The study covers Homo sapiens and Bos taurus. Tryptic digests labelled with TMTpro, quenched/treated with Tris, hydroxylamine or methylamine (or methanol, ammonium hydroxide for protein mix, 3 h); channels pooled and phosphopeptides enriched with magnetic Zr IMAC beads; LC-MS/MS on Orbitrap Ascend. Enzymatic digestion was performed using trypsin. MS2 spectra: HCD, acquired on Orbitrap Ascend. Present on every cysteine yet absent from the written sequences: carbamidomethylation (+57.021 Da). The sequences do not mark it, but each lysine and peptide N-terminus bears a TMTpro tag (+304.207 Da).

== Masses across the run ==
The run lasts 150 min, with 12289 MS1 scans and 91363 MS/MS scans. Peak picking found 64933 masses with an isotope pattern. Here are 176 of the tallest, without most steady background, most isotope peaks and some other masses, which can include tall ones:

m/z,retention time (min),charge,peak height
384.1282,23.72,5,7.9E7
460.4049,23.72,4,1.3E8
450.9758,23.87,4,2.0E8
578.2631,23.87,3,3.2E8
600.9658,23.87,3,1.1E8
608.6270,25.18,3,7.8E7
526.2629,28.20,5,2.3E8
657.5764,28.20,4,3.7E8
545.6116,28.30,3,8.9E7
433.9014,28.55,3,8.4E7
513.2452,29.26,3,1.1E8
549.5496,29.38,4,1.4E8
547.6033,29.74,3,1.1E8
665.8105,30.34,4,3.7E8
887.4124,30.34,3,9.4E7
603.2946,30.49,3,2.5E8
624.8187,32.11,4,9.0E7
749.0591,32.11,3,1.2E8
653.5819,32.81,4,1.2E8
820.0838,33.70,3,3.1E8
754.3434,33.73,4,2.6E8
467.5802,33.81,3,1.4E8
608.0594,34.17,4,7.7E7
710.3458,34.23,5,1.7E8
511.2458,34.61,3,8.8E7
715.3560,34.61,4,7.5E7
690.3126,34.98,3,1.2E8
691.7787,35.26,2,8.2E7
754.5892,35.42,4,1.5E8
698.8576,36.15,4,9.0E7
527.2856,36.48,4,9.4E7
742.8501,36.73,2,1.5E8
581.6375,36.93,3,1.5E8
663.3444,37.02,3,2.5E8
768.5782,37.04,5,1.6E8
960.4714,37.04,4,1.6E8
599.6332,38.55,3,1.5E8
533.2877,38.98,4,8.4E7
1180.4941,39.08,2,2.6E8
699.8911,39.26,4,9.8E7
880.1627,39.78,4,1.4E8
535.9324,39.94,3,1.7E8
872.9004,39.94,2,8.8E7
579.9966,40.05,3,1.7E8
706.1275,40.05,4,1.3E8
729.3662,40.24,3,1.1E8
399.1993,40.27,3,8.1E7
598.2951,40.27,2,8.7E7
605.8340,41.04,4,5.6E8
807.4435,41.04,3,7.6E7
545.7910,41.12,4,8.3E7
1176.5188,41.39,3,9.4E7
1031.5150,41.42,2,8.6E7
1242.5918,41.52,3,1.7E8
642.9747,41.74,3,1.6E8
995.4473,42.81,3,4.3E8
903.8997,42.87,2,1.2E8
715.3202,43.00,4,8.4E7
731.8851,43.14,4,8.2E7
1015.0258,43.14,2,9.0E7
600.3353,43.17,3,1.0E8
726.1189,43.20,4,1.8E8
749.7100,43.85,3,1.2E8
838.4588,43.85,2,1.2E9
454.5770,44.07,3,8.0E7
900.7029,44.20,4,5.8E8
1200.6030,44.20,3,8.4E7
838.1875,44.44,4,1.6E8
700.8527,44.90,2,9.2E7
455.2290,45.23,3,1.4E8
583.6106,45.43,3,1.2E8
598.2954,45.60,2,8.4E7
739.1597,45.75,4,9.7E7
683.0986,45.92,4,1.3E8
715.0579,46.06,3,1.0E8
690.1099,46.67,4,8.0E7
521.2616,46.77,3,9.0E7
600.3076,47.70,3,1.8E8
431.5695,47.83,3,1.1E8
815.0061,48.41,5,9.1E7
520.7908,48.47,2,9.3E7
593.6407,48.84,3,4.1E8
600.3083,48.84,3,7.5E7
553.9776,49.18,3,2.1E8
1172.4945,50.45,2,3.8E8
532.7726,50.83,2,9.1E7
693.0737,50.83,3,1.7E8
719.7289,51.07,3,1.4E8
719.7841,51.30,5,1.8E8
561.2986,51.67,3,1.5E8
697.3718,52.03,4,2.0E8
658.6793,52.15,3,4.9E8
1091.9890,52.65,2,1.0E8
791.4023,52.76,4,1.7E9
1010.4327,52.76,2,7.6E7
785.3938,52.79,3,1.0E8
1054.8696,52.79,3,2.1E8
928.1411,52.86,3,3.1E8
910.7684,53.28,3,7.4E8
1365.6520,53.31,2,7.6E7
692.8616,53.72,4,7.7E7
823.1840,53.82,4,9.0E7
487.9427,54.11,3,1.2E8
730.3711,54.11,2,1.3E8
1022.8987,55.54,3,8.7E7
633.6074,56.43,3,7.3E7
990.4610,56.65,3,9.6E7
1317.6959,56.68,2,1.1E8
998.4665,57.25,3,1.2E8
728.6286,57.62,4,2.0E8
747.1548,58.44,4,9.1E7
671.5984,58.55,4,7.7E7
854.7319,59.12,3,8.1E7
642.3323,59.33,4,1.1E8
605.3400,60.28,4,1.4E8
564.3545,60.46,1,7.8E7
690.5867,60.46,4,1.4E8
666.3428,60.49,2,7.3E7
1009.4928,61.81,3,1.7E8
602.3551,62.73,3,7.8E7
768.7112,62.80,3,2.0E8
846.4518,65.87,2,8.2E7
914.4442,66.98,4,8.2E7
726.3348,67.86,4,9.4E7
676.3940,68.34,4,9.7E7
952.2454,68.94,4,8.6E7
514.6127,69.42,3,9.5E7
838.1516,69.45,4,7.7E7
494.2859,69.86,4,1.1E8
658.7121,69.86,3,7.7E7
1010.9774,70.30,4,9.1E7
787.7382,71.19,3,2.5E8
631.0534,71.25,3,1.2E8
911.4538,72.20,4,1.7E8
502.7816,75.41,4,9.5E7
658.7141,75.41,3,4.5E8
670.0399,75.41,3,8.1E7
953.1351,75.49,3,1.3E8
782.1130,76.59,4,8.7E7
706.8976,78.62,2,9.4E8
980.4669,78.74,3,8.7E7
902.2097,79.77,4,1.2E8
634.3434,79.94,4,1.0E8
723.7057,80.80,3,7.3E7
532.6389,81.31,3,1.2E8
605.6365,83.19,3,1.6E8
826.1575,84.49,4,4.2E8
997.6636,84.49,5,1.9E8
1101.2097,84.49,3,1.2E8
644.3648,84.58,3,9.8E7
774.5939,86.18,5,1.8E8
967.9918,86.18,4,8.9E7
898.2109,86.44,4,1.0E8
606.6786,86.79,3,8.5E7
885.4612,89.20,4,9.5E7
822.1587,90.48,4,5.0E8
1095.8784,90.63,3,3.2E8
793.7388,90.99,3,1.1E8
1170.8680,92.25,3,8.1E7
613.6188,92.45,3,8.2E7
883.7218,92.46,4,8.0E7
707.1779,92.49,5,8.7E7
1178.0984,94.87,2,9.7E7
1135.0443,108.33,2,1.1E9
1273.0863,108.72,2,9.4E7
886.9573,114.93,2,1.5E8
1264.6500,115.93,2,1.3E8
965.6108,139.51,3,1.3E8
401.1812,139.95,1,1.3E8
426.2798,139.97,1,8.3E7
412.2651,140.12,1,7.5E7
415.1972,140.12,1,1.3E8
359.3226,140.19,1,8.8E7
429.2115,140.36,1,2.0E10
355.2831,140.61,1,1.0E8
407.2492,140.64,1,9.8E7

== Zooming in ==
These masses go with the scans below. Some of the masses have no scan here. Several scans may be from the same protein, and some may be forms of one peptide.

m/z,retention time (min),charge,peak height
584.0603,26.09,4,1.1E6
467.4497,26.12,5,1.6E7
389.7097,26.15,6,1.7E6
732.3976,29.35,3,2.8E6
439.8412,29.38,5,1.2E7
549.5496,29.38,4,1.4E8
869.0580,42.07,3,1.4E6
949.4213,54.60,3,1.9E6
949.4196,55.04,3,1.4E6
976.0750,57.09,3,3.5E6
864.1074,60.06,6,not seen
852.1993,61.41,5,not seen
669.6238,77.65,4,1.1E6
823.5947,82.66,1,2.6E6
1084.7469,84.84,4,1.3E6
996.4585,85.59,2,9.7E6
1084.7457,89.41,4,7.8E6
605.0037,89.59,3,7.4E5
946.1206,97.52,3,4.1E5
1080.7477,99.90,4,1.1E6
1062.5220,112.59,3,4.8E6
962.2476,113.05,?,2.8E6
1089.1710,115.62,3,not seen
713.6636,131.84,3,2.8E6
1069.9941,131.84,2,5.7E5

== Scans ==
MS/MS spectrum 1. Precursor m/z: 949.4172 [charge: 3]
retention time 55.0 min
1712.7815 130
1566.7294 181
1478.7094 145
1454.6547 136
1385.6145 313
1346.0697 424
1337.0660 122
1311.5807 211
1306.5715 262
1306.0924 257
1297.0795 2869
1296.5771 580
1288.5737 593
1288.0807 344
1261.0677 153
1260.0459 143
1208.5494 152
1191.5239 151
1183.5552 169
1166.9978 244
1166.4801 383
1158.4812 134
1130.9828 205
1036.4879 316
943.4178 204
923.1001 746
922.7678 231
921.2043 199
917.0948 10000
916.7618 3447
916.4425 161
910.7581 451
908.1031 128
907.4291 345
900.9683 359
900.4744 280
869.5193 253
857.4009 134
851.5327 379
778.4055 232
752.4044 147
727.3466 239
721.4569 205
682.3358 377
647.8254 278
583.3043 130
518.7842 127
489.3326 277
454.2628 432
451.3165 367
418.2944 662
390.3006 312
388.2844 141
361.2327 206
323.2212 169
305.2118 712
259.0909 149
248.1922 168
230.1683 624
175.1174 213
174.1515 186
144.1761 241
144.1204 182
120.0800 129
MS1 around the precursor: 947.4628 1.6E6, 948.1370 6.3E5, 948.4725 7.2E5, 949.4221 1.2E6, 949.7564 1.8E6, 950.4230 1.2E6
Peak assignments:
ion	m/z
imm(F)	120.0800
tag ion	305.2118
y4++	361.2327
a1	390.3006
b1	418.2944
y1	451.3165
y6++	454.2628
b2	489.3326
y7++	518.7842
y8++	583.3043
y9++	647.8254
y10-H3PO4++	682.3358
y4	721.4569
b4	778.4055
p-H3PO4+++	916.7618
p-H3PO4+++ 13C	917.0948
p-H2O+++	943.4178
b6	1036.4879
b7	1183.5552
b9	1385.6145
y11-H3PO4	1478.7094
y13-H3PO4	1712.7815
Candidate peptides: {"IACEEEFSDS[+79.9663]EEEGEGGRK": 0.98}

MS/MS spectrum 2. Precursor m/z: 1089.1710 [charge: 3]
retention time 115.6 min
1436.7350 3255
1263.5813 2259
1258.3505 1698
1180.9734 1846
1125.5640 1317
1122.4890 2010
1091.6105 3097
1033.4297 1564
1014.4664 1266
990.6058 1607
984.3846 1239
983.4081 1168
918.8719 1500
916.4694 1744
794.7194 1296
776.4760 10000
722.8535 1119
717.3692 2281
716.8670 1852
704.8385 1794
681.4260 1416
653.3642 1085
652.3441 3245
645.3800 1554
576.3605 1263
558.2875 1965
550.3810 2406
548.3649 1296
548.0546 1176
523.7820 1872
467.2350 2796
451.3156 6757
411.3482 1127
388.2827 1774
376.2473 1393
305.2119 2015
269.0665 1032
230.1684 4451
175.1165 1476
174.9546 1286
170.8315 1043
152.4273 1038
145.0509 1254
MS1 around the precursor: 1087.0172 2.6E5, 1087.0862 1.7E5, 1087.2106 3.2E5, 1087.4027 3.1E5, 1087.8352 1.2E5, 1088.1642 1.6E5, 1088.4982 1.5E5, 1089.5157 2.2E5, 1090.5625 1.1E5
Peak assignments:
ion	m/z
tag ion	305.2119
b1	376.2473
y1	451.3156
a3	548.3649
y2	550.3810
b3	576.3605
b4-H3PO4	645.3800
y4	776.4760
b14-H3PO4++	918.8719
y6	990.6058
Candidate peptides: {"ALSS[+79.9663]LHGDDQDS[+79.9663]EDEVLTIPEVK": 0.85}

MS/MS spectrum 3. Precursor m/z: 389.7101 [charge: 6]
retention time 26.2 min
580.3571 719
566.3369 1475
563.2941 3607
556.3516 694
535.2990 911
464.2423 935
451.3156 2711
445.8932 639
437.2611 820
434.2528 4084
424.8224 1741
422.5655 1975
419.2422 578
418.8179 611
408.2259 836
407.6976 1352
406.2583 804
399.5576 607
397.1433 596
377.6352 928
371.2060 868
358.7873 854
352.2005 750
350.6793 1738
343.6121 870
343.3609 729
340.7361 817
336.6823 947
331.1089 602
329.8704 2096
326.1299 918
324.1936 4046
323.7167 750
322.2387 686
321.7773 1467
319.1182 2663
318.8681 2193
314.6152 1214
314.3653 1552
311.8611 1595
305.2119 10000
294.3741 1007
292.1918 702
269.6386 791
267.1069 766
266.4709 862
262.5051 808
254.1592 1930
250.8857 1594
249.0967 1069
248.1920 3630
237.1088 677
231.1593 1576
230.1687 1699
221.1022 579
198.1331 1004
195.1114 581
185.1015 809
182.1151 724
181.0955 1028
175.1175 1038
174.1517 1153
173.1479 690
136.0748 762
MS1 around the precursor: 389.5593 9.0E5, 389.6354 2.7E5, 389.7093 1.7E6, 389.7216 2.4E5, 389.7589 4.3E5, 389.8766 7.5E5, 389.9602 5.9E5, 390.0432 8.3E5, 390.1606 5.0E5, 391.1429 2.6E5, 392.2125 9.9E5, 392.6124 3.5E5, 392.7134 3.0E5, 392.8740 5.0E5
Peak assignments:
ion	m/z
tag ion	305.2119
y5+++	324.1936
b3++	350.6793
b8+++	399.5576
a1	406.2583
b5++	407.6976
b1	434.2528
y4++	437.2611
y1	451.3156
b6++	464.2423
a2	535.2990
b2	563.2941
y2	580.3571
Candidate peptides: {"EEHGGLIRS[+79.9663]PRHEK": 0.99}

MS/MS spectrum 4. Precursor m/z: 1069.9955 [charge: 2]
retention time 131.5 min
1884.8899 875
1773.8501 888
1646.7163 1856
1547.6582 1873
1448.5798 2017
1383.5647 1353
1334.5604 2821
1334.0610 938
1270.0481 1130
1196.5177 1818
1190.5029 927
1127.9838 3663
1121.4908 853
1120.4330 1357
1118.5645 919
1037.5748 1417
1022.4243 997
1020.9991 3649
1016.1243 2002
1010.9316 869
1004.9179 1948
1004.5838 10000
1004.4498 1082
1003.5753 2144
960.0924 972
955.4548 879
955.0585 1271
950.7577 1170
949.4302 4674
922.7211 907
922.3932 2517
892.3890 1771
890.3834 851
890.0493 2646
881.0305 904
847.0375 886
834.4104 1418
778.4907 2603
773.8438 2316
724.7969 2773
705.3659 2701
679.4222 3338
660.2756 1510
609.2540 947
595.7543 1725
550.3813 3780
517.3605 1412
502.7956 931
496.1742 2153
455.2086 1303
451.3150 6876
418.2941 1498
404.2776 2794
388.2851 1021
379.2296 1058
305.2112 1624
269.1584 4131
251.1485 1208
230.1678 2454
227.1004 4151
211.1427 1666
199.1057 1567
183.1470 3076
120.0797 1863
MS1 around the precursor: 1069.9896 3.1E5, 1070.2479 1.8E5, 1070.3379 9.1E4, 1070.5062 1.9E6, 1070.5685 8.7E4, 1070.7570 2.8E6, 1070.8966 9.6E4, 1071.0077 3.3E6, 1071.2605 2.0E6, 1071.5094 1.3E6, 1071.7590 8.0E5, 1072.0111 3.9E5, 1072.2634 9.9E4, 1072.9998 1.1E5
Peak assignments:
ion	m/z
imm(F)	120.0797
y2-H2O	251.1485
y2	269.1584
tag ion	305.2112
b1	418.2941
b2	517.3605
b11-H3PO4++	773.8438
b14-H3PO4++	955.4548
b14++	1004.4498
p-H3PO4++	1020.9991
b7	1118.5645
Candidate peptides: {"LVSFHDDS[+79.9663]DEDLLHI": 0.90}

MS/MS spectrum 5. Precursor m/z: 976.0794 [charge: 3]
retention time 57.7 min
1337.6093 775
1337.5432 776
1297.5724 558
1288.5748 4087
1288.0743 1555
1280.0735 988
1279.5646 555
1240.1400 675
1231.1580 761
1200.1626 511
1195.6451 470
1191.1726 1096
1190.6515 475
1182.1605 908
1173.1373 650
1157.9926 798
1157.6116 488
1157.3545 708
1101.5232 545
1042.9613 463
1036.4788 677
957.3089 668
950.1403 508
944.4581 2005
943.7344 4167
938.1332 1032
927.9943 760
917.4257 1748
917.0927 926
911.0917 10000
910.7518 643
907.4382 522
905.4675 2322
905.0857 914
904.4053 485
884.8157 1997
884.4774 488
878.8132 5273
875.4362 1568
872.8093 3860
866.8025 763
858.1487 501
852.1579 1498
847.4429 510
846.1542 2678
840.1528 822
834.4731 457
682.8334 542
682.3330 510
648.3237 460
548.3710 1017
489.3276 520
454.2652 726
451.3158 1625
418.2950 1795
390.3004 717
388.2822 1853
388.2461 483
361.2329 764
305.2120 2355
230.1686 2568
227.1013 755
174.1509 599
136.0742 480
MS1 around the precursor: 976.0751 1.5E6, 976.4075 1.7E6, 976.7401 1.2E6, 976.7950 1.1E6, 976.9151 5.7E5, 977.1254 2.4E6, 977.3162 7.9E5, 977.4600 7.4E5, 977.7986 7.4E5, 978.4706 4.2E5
Against scan 1, the neutral mass is about 79.99 Da heavier. Recurring here: scan 1's b1, b2, b6, y1, y4++ and y6++.
Peak assignments:
ion	m/z
tag ion	305.2120
y4++	361.2329
a1	390.3004
b1	418.2950
y1	451.3158
y6++	454.2652
b2	489.3276
y10-H3PO4++	682.3330
y10-H3PO4++ 13C	682.8334
b5	907.4382
b6	1036.4788
Candidate peptides: {"IACEEEFS[+79.9663]DS[+79.9663]EEEGEGGRK": 0.90}

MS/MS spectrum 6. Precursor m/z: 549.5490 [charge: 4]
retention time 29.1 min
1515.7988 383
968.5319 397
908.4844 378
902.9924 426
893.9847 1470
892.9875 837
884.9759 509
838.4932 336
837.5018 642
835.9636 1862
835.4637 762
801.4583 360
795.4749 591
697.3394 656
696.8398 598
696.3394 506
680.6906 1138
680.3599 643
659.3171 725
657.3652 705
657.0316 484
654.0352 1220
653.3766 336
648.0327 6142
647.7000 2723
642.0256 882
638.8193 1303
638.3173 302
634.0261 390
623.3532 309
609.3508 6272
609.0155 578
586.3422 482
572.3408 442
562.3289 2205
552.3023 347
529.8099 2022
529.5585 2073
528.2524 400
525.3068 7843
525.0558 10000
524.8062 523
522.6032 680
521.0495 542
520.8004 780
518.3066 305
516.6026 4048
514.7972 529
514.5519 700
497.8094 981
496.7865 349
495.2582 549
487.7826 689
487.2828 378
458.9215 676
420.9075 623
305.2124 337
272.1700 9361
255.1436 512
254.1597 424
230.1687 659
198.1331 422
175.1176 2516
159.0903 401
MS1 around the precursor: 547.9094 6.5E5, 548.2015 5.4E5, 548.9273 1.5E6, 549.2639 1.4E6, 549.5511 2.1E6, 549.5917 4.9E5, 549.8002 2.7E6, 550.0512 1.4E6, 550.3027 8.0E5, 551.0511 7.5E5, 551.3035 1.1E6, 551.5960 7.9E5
Peak assignments:
ion	m/z
y1	175.1176
y2-H2O	254.1597
y2-NH3	255.1436
y2	272.1700
tag ion	305.2124
b6+++	420.9075
b8+++	458.9215
y9-H3PO4++	487.7826
b4++	497.8094
p-H3PO4++++	525.0558
p-H3PO4++++ 13C	525.3068
y9-NH3++	528.2524
y10-H3PO4++	552.3023
b5++	562.3289
b11+++	586.3422
y8-H3PO4	837.5018
Candidate peptides: {"GAKEEHGGLIRS[+79.9663]PR": 0.99}

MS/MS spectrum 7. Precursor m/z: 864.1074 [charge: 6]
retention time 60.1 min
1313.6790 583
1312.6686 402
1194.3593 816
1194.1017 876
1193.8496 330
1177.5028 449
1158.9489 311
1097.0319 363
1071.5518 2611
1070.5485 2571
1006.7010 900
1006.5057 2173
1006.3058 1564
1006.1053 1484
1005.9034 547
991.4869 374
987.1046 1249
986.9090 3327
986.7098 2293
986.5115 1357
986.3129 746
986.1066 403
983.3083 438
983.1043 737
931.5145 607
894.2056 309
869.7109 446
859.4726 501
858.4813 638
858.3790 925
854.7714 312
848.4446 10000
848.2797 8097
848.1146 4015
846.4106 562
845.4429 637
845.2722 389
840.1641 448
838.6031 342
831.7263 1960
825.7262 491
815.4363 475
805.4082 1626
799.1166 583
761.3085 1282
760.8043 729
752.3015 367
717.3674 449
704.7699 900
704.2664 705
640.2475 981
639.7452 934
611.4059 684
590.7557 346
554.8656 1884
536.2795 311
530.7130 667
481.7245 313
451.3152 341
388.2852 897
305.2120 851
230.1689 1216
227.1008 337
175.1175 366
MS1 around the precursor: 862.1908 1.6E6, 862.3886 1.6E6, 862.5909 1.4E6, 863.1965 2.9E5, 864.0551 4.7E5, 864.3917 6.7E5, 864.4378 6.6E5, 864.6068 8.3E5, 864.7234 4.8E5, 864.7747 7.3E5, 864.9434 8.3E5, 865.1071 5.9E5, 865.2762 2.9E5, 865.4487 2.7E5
Peak assignments: none
Candidate peptides: unidentified

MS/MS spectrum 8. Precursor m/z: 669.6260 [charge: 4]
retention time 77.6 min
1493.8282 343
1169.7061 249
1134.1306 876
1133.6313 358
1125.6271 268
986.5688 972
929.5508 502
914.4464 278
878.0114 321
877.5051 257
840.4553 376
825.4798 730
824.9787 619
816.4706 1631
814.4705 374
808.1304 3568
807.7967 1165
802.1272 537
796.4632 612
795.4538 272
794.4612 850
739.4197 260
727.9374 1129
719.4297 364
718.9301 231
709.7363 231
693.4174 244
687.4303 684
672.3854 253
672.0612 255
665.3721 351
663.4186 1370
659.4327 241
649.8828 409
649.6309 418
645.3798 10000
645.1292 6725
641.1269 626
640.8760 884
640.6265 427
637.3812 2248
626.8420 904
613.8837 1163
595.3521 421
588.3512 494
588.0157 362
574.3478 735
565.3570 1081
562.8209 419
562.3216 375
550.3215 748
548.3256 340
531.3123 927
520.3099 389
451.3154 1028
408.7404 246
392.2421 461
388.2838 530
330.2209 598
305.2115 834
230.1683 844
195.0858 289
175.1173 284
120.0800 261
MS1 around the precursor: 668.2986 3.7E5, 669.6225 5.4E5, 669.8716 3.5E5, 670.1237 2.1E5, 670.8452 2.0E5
Peak assignments:
ion	m/z
int(GH)	195.0858
tag ion	305.2115
b1	392.2421
y1	451.3154
y8+++	531.3123
y2-NH3	548.3256
y9+++	550.3215
b8-H3PO4++	562.3216
b8-H3PO4++ 13C	562.8209
y2	565.3570
b3-H3PO4	574.3478
y10+++	588.0157
y10+++ 13C	588.3512
y5++	613.8837
b9-H3PO4++	626.8420
p-H3PO4++++	645.1292
p-H3PO4++++ 13C	645.3798
y6++	663.4186
p-NH3++++	665.3721
b4-H3PO4	687.4303
y3	693.4174
y7-H2O++	718.9301
y7-NH3++	719.4297
y7++	727.9374
y4	794.4612
y8++	796.4632
b5-H3PO4	816.4706
y9++	824.9787
y9++ 13C	825.4798
b5	914.4464
b6-H3PO4	929.5508
b7-H3PO4	986.5688
Candidate peptides: {"SLS[+79.9663]IEIGHEVKTQNK": 0.98}

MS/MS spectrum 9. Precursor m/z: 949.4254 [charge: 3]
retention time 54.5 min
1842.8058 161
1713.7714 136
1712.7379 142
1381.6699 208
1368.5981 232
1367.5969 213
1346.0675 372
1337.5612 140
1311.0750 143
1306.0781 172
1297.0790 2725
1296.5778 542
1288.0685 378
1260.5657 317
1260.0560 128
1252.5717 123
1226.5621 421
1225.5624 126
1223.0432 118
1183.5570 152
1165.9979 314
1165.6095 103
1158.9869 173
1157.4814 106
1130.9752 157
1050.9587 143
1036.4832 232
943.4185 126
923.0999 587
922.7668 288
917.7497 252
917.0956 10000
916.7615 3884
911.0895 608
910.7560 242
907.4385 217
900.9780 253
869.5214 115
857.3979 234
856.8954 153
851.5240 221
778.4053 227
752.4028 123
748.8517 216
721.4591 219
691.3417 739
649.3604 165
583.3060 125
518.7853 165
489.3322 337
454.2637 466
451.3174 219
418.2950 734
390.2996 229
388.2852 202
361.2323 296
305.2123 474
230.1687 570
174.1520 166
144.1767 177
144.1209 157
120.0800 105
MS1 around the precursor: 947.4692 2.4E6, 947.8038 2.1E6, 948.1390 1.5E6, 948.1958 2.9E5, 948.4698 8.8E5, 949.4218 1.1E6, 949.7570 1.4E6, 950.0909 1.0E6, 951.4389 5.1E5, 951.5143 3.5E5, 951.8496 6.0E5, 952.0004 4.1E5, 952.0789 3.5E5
The same precursor as scan 1. A modification may sit on another residue here, which would move the fragments between the two sites. Shared peaks include that scan's b6, b7, y1, y4, y4++, y6++, y7++ and y8++.
Peak assignments:
ion	m/z
imm(F)	120.0800
tag ion	305.2123
y4++	361.2323
a1	390.2996
b1	418.2950
y1	451.3174
y6++	454.2637
b2	489.3322
y7++	518.7853
y8++	583.3060
b3	649.3604
y10++	691.3417
y4	721.4591
y11++	748.8517
b4	778.4053
y13-H3PO4++	856.8954
y13-H3PO4++ 13C	857.3979
b5	907.4385
p-H3PO4+++	916.7615
p-H3PO4+++ 13C	917.0956
p-H2O+++	943.4185
b6	1036.4832
y8	1165.6095
y18-H3PO4++	1165.9979
b7	1183.5570
b8-H3PO4	1252.5717
b9-H3PO4	1367.5969
b9-H3PO4 13C	1368.5981
y10	1381.6699
Candidate peptides: {"IACEEEFS[+79.9663]DSEEEGEGGRK": 0.99}

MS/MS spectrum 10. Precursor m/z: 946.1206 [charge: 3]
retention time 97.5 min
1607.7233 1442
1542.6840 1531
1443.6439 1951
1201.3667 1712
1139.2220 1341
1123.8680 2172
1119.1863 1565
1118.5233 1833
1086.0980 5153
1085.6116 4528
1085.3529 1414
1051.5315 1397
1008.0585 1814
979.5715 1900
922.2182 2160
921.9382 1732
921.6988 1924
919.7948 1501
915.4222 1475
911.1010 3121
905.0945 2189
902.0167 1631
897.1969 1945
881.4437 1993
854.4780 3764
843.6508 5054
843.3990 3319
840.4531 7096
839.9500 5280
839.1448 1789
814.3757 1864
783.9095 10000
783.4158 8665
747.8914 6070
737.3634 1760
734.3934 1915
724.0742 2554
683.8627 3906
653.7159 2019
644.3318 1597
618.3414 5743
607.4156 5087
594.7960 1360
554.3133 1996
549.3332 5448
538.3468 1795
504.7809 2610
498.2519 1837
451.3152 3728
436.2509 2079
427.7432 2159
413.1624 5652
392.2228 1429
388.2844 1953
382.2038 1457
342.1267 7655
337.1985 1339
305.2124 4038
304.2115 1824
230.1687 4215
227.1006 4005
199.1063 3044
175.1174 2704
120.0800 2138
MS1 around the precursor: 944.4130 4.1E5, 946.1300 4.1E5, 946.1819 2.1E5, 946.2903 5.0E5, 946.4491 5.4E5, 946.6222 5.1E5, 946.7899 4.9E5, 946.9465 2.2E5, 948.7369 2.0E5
Peak assignments:
ion	m/z
tag ion	305.2124
int(PED)	342.1267
int(PGVQ)	382.2038
b4++	392.2228
int(PEDA)	413.1624
b5++	427.7432
b1	436.2509
b7++	504.7809
b2	549.3332
b8++	554.3133
b9++	618.3414
b10++	683.8627
b11++	747.8914
b12++	783.4158
b13++	839.9500
b13++ 13C	840.4531
b5	854.4780
Candidate peptides: {"MLPHAPGVQMQAIPEDAIPEESGD": 0.90}

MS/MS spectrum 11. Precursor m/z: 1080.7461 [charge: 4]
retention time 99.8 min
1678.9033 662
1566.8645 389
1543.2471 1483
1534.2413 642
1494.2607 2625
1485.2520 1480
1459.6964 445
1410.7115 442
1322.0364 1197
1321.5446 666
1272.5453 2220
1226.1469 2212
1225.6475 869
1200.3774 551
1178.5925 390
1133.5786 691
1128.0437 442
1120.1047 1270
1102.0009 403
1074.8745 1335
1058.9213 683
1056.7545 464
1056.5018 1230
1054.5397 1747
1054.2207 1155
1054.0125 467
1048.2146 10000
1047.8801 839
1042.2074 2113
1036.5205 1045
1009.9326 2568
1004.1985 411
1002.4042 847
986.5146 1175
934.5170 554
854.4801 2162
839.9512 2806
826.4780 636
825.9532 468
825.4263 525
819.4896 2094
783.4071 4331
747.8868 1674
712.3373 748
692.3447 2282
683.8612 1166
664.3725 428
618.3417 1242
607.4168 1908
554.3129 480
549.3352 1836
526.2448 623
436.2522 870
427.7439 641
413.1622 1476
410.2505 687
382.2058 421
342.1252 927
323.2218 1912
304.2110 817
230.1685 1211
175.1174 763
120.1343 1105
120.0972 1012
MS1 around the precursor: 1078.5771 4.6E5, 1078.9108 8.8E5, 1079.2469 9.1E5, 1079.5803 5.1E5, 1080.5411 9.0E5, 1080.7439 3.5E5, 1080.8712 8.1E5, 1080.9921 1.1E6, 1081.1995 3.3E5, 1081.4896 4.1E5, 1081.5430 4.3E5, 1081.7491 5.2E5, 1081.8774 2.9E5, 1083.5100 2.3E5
Compared with scan 10, this peptide measures about 1483.62 Da heavier. The peaks in common include that scan's b5, b5++, b8++, b9++, b10++, b11++, b12++ and b13++.
Peak assignments:
ion	m/z
y1	175.1174
y2++	304.2110
int(PED)	342.1252
int(PGVQ)	382.2058
y4++	410.2505
int(PEDA)	413.1622
b5++	427.7439
b1	436.2522
int(PEDAI)	526.2448
b2	549.3352
b8++	554.3129
y2	607.4168
b9++	618.3417
b10++	683.8612
b11++	747.8868
b12++	783.4071
y4	819.4896
b13++	839.9512
b5	854.4801
y5	934.5170
y15-H3PO4++	1009.9326
y15++	1058.9213
y17-H3PO4++	1102.0009
y7	1178.5925
y20-H3PO4++	1272.5453
y20++	1321.5446
y20++ 13C	1322.0364
b13	1678.9033
Candidate peptides: {"MLPHAPGVQMQAIPEDAIPEES[+79.9663]GDEDEDDPDKR": 0.99}

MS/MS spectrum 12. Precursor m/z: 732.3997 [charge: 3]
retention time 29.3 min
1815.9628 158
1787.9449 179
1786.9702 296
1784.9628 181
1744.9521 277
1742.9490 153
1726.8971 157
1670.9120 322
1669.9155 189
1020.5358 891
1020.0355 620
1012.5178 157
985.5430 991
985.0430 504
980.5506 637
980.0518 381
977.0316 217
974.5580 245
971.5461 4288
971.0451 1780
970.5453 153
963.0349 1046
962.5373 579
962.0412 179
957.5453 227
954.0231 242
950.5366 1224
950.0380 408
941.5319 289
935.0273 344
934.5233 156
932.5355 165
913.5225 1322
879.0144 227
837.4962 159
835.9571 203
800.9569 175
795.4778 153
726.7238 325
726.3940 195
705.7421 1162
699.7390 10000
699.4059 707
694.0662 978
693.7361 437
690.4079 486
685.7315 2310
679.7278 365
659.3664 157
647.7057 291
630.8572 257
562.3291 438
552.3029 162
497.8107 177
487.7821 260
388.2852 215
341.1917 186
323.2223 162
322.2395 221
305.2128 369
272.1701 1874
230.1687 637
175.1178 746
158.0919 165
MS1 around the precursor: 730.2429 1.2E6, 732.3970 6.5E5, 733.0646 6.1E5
Same neutral mass as scan 6, in a different charge state and at about the same time. Recurring here: that scan's b4++, b5++, y1 and y2.
Peak assignments:
ion	m/z
y1-NH3	158.0919
y1	175.1178
y2	272.1701
tag ion	305.2128
y3-H3PO4	341.1917
y9-H3PO4++	487.7821
b4++	497.8107
y10-H3PO4++	552.3029
b5++	562.3291
b6++	630.8572
b7++	659.3664
p-H3PO4+++	699.7390
p-H2O+++	726.3940
p-NH3+++	726.7238
b10++	800.9569
y8-H3PO4	837.4962
b11++	879.0144
b12-H3PO4++	913.5225
b13-H3PO4++	962.0412
y9-H3PO4	974.5580
y13-H2O	1815.9628
Candidate peptides: {"GAKEEHGGLIRS[+79.9663]PR": 0.99}

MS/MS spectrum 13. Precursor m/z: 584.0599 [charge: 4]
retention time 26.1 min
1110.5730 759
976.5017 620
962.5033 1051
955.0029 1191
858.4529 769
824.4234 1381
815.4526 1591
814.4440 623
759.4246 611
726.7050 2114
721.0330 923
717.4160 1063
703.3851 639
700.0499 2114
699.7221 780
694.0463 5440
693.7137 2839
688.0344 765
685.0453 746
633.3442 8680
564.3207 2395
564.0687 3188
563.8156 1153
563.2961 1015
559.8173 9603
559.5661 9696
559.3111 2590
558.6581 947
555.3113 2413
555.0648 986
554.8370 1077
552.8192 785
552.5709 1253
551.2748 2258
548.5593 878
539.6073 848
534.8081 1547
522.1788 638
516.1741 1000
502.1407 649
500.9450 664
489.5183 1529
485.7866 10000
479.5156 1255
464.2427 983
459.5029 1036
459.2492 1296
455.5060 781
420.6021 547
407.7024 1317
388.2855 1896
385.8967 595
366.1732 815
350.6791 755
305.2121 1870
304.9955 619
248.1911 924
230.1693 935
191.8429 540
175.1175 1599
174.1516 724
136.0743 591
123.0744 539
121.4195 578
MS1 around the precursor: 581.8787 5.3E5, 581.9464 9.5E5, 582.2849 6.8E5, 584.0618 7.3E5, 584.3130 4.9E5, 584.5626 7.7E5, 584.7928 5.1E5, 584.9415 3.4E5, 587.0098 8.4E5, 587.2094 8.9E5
The same neutral mass as scan 3, at another charge and at about the same time. Recurring here: scan 3's b2, b3++, b5++ and b6++.
Peak assignments:
ion	m/z
tag ion	305.2121
b3++	350.6791
b5++	407.7024
b6++	464.2427
y5++	485.7866
b11+++	539.6073
p-H3PO4++++	559.5661
p-H3PO4++++ 13C	559.8173
b2	563.2961
b9-H3PO4++	633.3442
y3	717.4160
Candidate peptides: {"EEHGGLIRS[+79.9663]PRHEK": 0.90}

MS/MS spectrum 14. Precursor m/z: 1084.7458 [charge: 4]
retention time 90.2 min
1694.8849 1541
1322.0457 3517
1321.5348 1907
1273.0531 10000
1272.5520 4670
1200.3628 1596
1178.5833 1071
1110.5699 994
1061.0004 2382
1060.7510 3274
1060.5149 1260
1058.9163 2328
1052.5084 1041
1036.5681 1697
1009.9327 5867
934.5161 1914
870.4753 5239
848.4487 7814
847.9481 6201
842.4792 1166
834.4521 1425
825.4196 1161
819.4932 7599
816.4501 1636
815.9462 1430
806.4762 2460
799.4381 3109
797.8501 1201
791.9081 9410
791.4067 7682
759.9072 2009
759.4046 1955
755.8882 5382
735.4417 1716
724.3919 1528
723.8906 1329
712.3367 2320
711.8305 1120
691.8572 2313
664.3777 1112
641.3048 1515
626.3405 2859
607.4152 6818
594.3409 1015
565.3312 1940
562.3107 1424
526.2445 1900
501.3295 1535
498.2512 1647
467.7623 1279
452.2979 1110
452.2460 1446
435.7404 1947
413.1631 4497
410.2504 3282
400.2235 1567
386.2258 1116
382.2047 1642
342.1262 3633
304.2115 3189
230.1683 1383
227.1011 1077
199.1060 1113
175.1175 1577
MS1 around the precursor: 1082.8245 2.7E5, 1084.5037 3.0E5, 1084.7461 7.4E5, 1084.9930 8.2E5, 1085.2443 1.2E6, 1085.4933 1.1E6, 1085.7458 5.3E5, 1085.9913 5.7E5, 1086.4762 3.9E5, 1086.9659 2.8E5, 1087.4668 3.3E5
Compared with scan 11, the neutral mass is about 16.00 Da heavier. Shared peaks include scan 11's y2, y2++, y4, y4++, y5, y7, y15++ and y20++. Moved by the same mass, divided by the ion's charge: that scan's b1 to 452.2460, b2 to 565.3312, b5 to 870.4753, b5++ to 435.7404, b8++ to 562.3107.
Peak assignments:
ion	m/z
y1	175.1175
int(PE-CO)	199.1060
int(PE)	227.1011
y2++	304.2115
int(PED)	342.1262
int(PGVQ)	382.2047
b4++	400.2235
y4++	410.2504
int(PEDA)	413.1631
b5++	435.7404
b1	452.2460
y5++	467.7623
b2-CH4SO	501.3295
int(PEDAI)	526.2445
b8++	562.3107
b2	565.3312
y2	607.4152
b9++	626.3405
int(PGVQMQ)	641.3048
b10++	691.8572
y9++	711.8305
b4-CH4SO	735.4417
b11++	755.8882
b12++	791.4067
b12++ 13C	791.9081
y11++	797.8501
b4	799.4381
b5-CH4SO	806.4762
y4	819.4932
a5	842.4792
b13++	847.9481
b13++ 13C	848.4487
b5	870.4753
y5	934.5161
y15-H3PO4++	1009.9327
y15++	1058.9163
b18++	1110.5699
y7	1178.5833
y20-H3PO4++	1272.5520
y20-H3PO4++ 13C	1273.0531
y20++	1321.5348
y20++ 13C	1322.0457
b13	1694.8849
Candidate peptides: {"M[+15.9949]LPHAPGVQMQAIPEDAIPEES[+79.9663]GDEDEDDPDKR": 0.99}

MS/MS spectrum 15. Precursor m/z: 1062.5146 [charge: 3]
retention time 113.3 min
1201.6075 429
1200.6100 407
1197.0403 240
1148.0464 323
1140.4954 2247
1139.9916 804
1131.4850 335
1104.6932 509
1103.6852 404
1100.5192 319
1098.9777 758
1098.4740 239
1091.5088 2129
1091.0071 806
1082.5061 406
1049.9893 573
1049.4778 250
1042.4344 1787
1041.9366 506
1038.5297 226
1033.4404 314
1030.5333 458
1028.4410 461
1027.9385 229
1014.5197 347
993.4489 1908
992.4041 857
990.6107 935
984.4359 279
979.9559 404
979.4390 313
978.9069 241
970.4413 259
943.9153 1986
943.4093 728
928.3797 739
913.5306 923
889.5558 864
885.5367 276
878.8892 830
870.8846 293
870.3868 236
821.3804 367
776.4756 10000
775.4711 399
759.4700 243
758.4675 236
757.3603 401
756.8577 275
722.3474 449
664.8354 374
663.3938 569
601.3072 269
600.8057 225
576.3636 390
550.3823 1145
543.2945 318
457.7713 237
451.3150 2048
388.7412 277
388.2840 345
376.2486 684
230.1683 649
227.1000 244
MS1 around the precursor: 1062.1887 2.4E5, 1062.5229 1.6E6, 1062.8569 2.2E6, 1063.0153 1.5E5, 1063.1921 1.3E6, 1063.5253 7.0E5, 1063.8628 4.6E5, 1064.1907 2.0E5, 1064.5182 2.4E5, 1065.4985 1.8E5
Relative to scan 2, this peptide measures about 79.97 Da lighter. Shared peaks include scan 2's b1, b3, y1, y2 and y6.
Peak assignments:
ion	m/z
int(PE)	227.1000
b1	376.2486
y4++	388.7412
y1	451.3150
b8++	543.2945
y2	550.3823
b3	576.3636
b9++	600.8057
b9++ 13C	601.3072
b4	663.3938
b10++	664.8354
b11++	722.3474
b12-H3PO4++	756.8577
b12-H3PO4++ 13C	757.3603
b5-H2O	758.4675
b5	776.4756
b13-H3PO4++	821.3804
b14-H3PO4++	878.8892
a6	885.5367
y5	889.5558
b6	913.5306
b15-H3PO4++	943.4093
y6	990.6107
b15++	992.4041
b16++	1041.9366
b17-H3PO4++	1049.4778
b17++	1098.4740
y7	1103.6852
y7 13C	1104.6932
b18-H2O++	1139.9916
b18-NH3++	1140.4954
b19-NH3++	1197.0403
b9	1200.6100
b9 13C	1201.6075
Candidate peptides: {"ALSSLHGDDQDS[+79.9663]EDEVLTIPEVK": 0.99}

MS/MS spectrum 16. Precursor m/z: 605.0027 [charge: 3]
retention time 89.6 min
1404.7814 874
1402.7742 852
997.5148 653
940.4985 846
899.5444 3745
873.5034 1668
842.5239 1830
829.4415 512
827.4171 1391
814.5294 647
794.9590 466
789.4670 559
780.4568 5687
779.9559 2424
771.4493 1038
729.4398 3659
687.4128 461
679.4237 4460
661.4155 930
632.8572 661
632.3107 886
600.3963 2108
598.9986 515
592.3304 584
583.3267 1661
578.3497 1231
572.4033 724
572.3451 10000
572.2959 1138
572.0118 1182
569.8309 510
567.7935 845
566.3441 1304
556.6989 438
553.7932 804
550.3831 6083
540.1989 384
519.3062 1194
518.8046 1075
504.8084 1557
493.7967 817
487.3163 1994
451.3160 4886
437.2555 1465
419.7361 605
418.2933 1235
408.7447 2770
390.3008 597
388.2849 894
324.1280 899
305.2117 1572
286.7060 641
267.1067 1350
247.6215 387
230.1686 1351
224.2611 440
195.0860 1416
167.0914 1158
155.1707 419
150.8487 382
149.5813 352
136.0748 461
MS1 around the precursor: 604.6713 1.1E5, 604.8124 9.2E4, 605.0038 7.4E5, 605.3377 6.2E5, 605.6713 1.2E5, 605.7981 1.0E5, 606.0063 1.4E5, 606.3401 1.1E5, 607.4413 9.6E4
Peak assignments:
ion	m/z
int(GH-CO)	167.0914
int(GH)	195.0860
int(HE)	267.1067
tag ion	305.2117
int(GHE)	324.1280
a1	390.3008
y4++	408.7447
b1	418.2933
y5++	437.2555
y1	451.3160
b2-H3PO4	487.3163
y6++	493.7967
b7-H3PO4++	518.8046
b7-H3PO4++ 13C	519.3062
y2	550.3831
b7++	567.7935
p-H3PO4+++	572.3451
b8-H3PO4++	583.3267
p-H2O+++	598.9986
b3-H3PO4	600.3963
b8++	632.3107
b9-H3PO4++	632.8572
y3-H2O	661.4155
y3	679.4237
b4-H3PO4	729.4398
b4	827.4171
b5-H3PO4	842.5239
y5	873.5034
b6-H3PO4	899.5444
b5	940.4985
b6	997.5148
Candidate peptides: {"LS[+79.9663]IEIGHEVK": 0.99}

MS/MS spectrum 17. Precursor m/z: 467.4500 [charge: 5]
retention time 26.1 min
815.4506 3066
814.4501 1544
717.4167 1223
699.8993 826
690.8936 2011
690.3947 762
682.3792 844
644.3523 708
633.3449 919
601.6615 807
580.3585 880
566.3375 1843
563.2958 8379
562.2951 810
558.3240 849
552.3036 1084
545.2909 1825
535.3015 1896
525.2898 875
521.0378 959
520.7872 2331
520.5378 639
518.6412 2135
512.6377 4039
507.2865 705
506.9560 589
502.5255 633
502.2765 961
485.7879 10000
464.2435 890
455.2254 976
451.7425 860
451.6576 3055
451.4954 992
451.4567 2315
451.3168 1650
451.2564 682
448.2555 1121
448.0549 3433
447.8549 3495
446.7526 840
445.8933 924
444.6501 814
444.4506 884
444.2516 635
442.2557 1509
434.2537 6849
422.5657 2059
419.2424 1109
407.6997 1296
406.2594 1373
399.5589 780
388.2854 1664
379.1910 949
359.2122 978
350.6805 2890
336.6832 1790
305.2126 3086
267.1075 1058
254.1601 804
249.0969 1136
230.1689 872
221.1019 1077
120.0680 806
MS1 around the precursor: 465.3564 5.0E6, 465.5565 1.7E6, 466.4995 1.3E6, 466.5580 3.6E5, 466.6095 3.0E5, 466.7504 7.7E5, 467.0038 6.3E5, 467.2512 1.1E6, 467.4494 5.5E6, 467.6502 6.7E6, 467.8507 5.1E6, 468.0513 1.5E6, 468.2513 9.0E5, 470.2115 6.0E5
The same neutral mass as scan 13, at another charge and at about the same time. The peaks in common include that scan's b2, b3++, b5++, b6++, y3 and y5++.
Peak assignments:
ion	m/z
int(EH-H2O)	249.0969
int(PR)	254.1601
int(EH)	267.1075
tag ion	305.2126
b3++	350.6805
y3++	359.2122
b4++	379.1910
b8+++	399.5589
a1	406.2594
b5++	407.6997
b1	434.2537
p-H3PO4^5	447.8549
p-H3PO4^5 13C	448.0549
p-H3PO4^5 13C2	448.2555
y1	451.3168
b9+++	455.2254
b6++	464.2435
y5++	485.7879
y9+++	507.2865
b7++	520.7872
a2	535.3015
y11+++	545.2909
b2	563.2958
y2	580.3585
b9-H3PO4++	633.3449
y3	717.4167
Candidate peptides: {"EEHGGLIRS[+79.9663]PRHEK": 0.99}

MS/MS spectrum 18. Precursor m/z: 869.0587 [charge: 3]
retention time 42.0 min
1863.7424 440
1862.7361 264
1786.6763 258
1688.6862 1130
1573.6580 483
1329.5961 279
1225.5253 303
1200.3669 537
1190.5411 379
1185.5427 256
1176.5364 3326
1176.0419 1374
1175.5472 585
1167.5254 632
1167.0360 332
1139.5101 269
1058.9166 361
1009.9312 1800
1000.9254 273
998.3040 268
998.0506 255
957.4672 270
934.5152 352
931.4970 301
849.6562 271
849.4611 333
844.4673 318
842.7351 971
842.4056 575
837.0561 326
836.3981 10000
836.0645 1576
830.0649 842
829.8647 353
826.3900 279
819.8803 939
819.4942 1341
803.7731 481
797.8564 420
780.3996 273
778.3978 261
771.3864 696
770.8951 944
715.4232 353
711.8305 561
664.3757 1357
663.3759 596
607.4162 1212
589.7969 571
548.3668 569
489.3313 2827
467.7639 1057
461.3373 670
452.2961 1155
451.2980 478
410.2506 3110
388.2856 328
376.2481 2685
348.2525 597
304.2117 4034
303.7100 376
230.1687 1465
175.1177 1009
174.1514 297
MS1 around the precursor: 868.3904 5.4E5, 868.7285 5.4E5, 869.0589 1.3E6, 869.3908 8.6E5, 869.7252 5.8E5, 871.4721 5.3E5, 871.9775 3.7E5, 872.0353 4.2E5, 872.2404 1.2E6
Relative to scan 11, this peptide measures about 1714.80 Da lighter. The peaks in common include scan 11's y1, y2, y2++, y4, y4++, y5 and y15++.
Peak assignments:
ion	m/z
y1	175.1177
y2++	304.2117
a1	348.2525
b1	376.2481
y4++	410.2506
a2	461.3373
y5++	467.7639
b2	489.3313
y7++	589.7969
y2	607.4162
y9++	711.8305
b4	715.4232
y11++	797.8564
y4	819.4942
p-H3PO4+++	836.3981
b5	844.4673
y5	934.5152
y15-H3PO4++	1009.9312
y15++	1058.9166
b16-H3PO4++	1167.0360
b10-H3PO4	1329.5961
b12-H3PO4	1573.6580
b13-H3PO4	1688.6862
b13	1786.6763
Candidate peptides: {"AIPEES[+79.9663]GDEDEDDPDKR": 0.99}

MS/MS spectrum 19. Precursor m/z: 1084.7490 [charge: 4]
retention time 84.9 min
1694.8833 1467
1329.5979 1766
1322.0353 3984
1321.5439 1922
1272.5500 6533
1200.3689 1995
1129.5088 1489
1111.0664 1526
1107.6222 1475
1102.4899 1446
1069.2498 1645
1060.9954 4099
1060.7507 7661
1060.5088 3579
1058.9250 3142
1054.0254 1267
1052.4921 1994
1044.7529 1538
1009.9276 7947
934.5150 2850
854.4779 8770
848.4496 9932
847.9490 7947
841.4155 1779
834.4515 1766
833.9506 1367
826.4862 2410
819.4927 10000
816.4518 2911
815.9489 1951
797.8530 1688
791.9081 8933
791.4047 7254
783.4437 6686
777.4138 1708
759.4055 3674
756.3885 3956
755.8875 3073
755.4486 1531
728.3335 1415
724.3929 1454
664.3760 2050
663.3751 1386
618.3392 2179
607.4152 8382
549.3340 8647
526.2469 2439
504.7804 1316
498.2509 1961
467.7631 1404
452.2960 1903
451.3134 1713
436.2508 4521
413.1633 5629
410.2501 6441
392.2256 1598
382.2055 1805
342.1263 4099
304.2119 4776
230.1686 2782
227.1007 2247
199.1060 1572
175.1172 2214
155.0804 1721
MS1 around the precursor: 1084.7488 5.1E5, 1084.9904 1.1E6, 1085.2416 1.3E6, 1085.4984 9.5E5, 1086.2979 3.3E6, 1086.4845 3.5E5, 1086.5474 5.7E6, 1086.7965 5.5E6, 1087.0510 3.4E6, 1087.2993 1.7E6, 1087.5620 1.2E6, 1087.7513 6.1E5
Same precursor as scan 14, but 5 min earlier. A modification may sit on another residue here, which would move the fragments between the two sites. The peaks in common include that scan's y2++, y4, y4++, y5, y5++, y11++, y15++ and y20++.
Peak assignments:
ion	m/z
int(PG)	155.0804
y1	175.1172
int(PE-CO)	199.1060
int(PE)	227.1007
y2++	304.2119
int(PED)	342.1263
int(PGVQ)	382.2055
b4++	392.2256
y4++	410.2501
int(PEDA)	413.1633
b1	436.2508
y5++	467.7631
b7++	504.7804
int(PEDAI)	526.2469
b2	549.3340
y2	607.4152
b9++	618.3392
a4	755.4486
b11++	755.8875
b11++ 13C	756.3885
b4	783.4437
b12++	791.4047
b12++ 13C	791.9081
y11++	797.8530
y4	819.4927
a5	826.4862
b13++	847.9490
b13++ 13C	848.4496
b5	854.4779
y5	934.5150
y15-H3PO4++	1009.9276
b17++	1054.0254
y15++	1058.9250
b8	1107.6222
y20-H3PO4++	1272.5500
y20++	1321.5439
y20++ 13C	1322.0353
b13	1694.8833
Candidate peptides: {"MLPHAPGVQM[+15.9949]QAIPEDAIPEES[+79.9663]GDEDEDDPDKR": 0.99}

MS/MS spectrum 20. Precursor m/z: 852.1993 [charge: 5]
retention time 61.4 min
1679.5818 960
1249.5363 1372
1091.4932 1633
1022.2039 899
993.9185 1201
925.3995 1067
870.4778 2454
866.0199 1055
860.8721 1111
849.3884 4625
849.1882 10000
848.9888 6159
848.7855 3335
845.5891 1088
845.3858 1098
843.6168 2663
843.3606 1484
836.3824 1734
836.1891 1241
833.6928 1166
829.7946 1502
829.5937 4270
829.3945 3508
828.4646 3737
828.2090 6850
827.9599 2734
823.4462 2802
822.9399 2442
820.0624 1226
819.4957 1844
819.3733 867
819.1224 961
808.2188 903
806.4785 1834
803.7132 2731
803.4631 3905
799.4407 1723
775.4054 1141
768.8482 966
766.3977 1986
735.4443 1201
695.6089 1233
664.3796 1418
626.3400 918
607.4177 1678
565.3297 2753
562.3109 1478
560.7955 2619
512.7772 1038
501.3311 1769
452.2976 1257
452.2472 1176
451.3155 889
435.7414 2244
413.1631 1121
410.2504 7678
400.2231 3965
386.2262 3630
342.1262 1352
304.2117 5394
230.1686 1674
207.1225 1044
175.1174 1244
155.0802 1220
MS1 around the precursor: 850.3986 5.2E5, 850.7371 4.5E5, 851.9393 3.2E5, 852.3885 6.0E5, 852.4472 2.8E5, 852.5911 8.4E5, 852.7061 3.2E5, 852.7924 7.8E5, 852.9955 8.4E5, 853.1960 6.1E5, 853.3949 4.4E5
Peak assignments:
ion	m/z
y1	175.1174
y2++	304.2117
int(PED)	342.1262
b4++	400.2231
y4++	410.2504
int(PEDA)	413.1631
b5++	435.7414
b1	452.2472
b2-CH4SO	501.3311
b7++	512.7772
b8++	562.3109
b2	565.3297
y2	607.4177
b9++	626.3400
b4-CH4SO	735.4443
b4	799.4407
b5-CH4SO	806.4785
y4	819.4957
b5	870.4778
Candidate peptides: {"M[+15.9949]LPHAPGVQMQAIPEDAIPEESGDEDEDDPDKR isolated at M+1": 0.65, "M[+15.9949]LPHAPGVQMQ[+0.9840]AIPEDAIPEESGDEDEDDPDKR": 0.25}
A deamidated peptide is hard to tell from a heavier isotope of the unmodified one.

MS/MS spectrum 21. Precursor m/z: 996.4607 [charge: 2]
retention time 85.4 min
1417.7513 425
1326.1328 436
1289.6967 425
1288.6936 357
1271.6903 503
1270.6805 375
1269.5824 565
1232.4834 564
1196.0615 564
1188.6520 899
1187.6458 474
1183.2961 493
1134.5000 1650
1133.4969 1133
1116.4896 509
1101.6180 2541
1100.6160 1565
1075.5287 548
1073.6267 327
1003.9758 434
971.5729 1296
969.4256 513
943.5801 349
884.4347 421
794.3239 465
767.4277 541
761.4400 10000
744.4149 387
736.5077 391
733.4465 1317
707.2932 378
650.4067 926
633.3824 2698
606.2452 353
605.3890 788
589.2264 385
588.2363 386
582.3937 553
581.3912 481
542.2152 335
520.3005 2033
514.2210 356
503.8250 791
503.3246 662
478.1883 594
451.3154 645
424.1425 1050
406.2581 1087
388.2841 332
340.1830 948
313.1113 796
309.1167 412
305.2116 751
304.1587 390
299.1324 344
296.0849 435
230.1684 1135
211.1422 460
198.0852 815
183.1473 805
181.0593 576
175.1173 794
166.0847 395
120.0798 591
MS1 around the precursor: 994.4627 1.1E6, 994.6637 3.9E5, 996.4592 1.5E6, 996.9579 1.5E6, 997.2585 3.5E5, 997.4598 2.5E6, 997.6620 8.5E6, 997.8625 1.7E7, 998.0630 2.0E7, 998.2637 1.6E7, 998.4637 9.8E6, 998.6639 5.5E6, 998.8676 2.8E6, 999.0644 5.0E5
Peak assignments:
ion	m/z
imm(F)	120.0798
y1	166.0847
int(PL-CO)	183.1473
int(PL)	211.1422
tag ion	305.2116
int(PLE)	340.1830
b1	406.2581
y4-H3PO4	478.1883
b2	520.3005
a3	605.3890
y5-H3PO4	606.2452
b3	633.3824
y6-H3PO4	707.2932
a4	733.4465
b4-NH3	744.4149
b4	761.4400
y7-H3PO4	794.3239
a6	943.5801
b6	971.5729
b7	1100.6160
y10-H3PO4	1133.4969
b8	1187.6458
b9-H2O	1270.6805
b9-H2O 13C	1271.6903
b9	1288.6936
b9 13C	1289.6967
Candidate peptides: {"TNLQPLESTQS[+79.9663]QDF": 0.99}

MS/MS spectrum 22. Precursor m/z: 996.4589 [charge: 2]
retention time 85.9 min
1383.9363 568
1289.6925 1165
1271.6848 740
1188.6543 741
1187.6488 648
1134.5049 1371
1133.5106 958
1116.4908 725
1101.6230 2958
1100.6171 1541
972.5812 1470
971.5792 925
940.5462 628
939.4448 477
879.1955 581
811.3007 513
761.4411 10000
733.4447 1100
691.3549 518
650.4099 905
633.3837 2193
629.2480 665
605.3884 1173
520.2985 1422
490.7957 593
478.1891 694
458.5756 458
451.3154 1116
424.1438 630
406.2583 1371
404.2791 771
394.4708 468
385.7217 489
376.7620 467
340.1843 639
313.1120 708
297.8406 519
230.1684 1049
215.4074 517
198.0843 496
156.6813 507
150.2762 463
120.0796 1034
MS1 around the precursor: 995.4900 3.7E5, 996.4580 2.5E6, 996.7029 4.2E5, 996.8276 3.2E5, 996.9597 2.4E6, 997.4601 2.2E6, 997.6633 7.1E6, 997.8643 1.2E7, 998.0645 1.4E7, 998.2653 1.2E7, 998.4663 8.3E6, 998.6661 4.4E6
The same precursor as scan 21 and at about the same time. Shared peaks include scan 21's b1, b2, b3, b4, b6, b7 and b8.
Peak assignments:
ion	m/z
imm(F)	120.0796
int(PLE)	340.1843
b1	406.2583
y4-H3PO4	478.1891
b2	520.2985
a3	605.3884
b3	633.3837
a4	733.4447
b4	761.4411
b6	971.5792
b7	1100.6171
y10-H3PO4	1133.5106
b8	1187.6488
b8 13C	1188.6543
Candidate peptides: {"TNLQPLESTQS[+79.9663]QDF": 0.85, "TNLQPLEST[+79.9663]QSQDF": 0.10}
Localization is not certain.

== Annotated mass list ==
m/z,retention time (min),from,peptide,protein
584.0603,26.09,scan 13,EEHGGLIRS[+79.9663]PRHEK,U2AF2
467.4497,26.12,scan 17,EEHGGLIRS[+79.9663]PRHEK,U2AF2
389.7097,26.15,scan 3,EEHGGLIRS[+79.9663]PRHEK,U2AF2
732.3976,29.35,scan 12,GAKEEHGGLIRS[+79.9663]PR,U2AF2
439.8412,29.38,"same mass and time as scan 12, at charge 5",GAKEEHGGLIRS[+79.9663]PR,U2AF2
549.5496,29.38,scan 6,GAKEEHGGLIRS[+79.9663]PR,U2AF2
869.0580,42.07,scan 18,AIPEES[+79.9663]GDEDEDDPDKR,HDAC1
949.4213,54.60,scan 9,IACEEEFS[+79.9663]DSEEEGEGGRK,HDAC1
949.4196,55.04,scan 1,IACEEEFSDS[+79.9663]EEEGEGGRK,HDAC1
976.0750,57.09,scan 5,IACEEEFS[+79.9663]DS[+79.9663]EEEGEGGRK,HDAC1
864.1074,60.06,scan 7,unknown,-
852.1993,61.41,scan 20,M[+15.9949]LPHAPGVQMQAIPEDAIPEESGDEDEDDPDKR isolated at M+1 (uncertain),HDAC1
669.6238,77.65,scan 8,SLS[+79.9663]IEIGHEVKTQNK,BET1
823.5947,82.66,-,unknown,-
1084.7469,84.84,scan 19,MLPHAPGVQM[+15.9949]QAIPEDAIPEES[+79.9663]GDEDEDDPDKR,HDAC1
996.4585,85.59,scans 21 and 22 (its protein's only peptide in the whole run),TNLQPLESTQS[+79.9663]QDF,GINS2 (rests on one peptide)
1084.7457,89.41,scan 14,M[+15.9949]LPHAPGVQMQAIPEDAIPEES[+79.9663]GDEDEDDPDKR,HDAC1
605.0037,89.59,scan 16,LS[+79.9663]IEIGHEVK,BET1
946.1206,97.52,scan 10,MLPHAPGVQMQAIPEDAIPEESGD,HDAC1
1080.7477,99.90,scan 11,MLPHAPGVQMQAIPEDAIPEES[+79.9663]GDEDEDDPDKR,HDAC1
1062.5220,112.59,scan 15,ALSSLHGDDQDS[+79.9663]EDEVLTIPEVK,IGF2R
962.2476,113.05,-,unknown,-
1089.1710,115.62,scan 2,ALSS[+79.9663]LHGDDQDS[+79.9663]EDEVLTIPEVK,IGF2R
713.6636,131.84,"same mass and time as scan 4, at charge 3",LVSFHDDS[+79.9663]DEDLLHI,IGF2R
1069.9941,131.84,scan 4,LVSFHDDS[+79.9663]DEDLLHI,IGF2R

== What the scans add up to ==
- Scans 1, 5, 9, 10, 11, 14, 18, 19 and 20: 4 peptides of Histone deacetylase 1 (HDAC1, Q13547). These scans cover residues 372-404 and 414-432 of its 482 residues.
- Scans 2, 4 and 15: 2 peptides of Cation-independent mannose-6-phosphate receptor (IGF2R, P11717). These scans cover residues 2398-2420 and 2477-2491 of its 2491 residues.
- Scans 3, 6, 12, 13 and 17: 2 peptides of Splicing factor U2AF 65 kDa subunit (U2AF2, P26368). These scans cover residues 68-84 of its 475 residues.
- Scans 8 and 16: 2 peptides of BET1 homolog (BET1, O15155). These scans cover residues 48-62 of its 118 residues.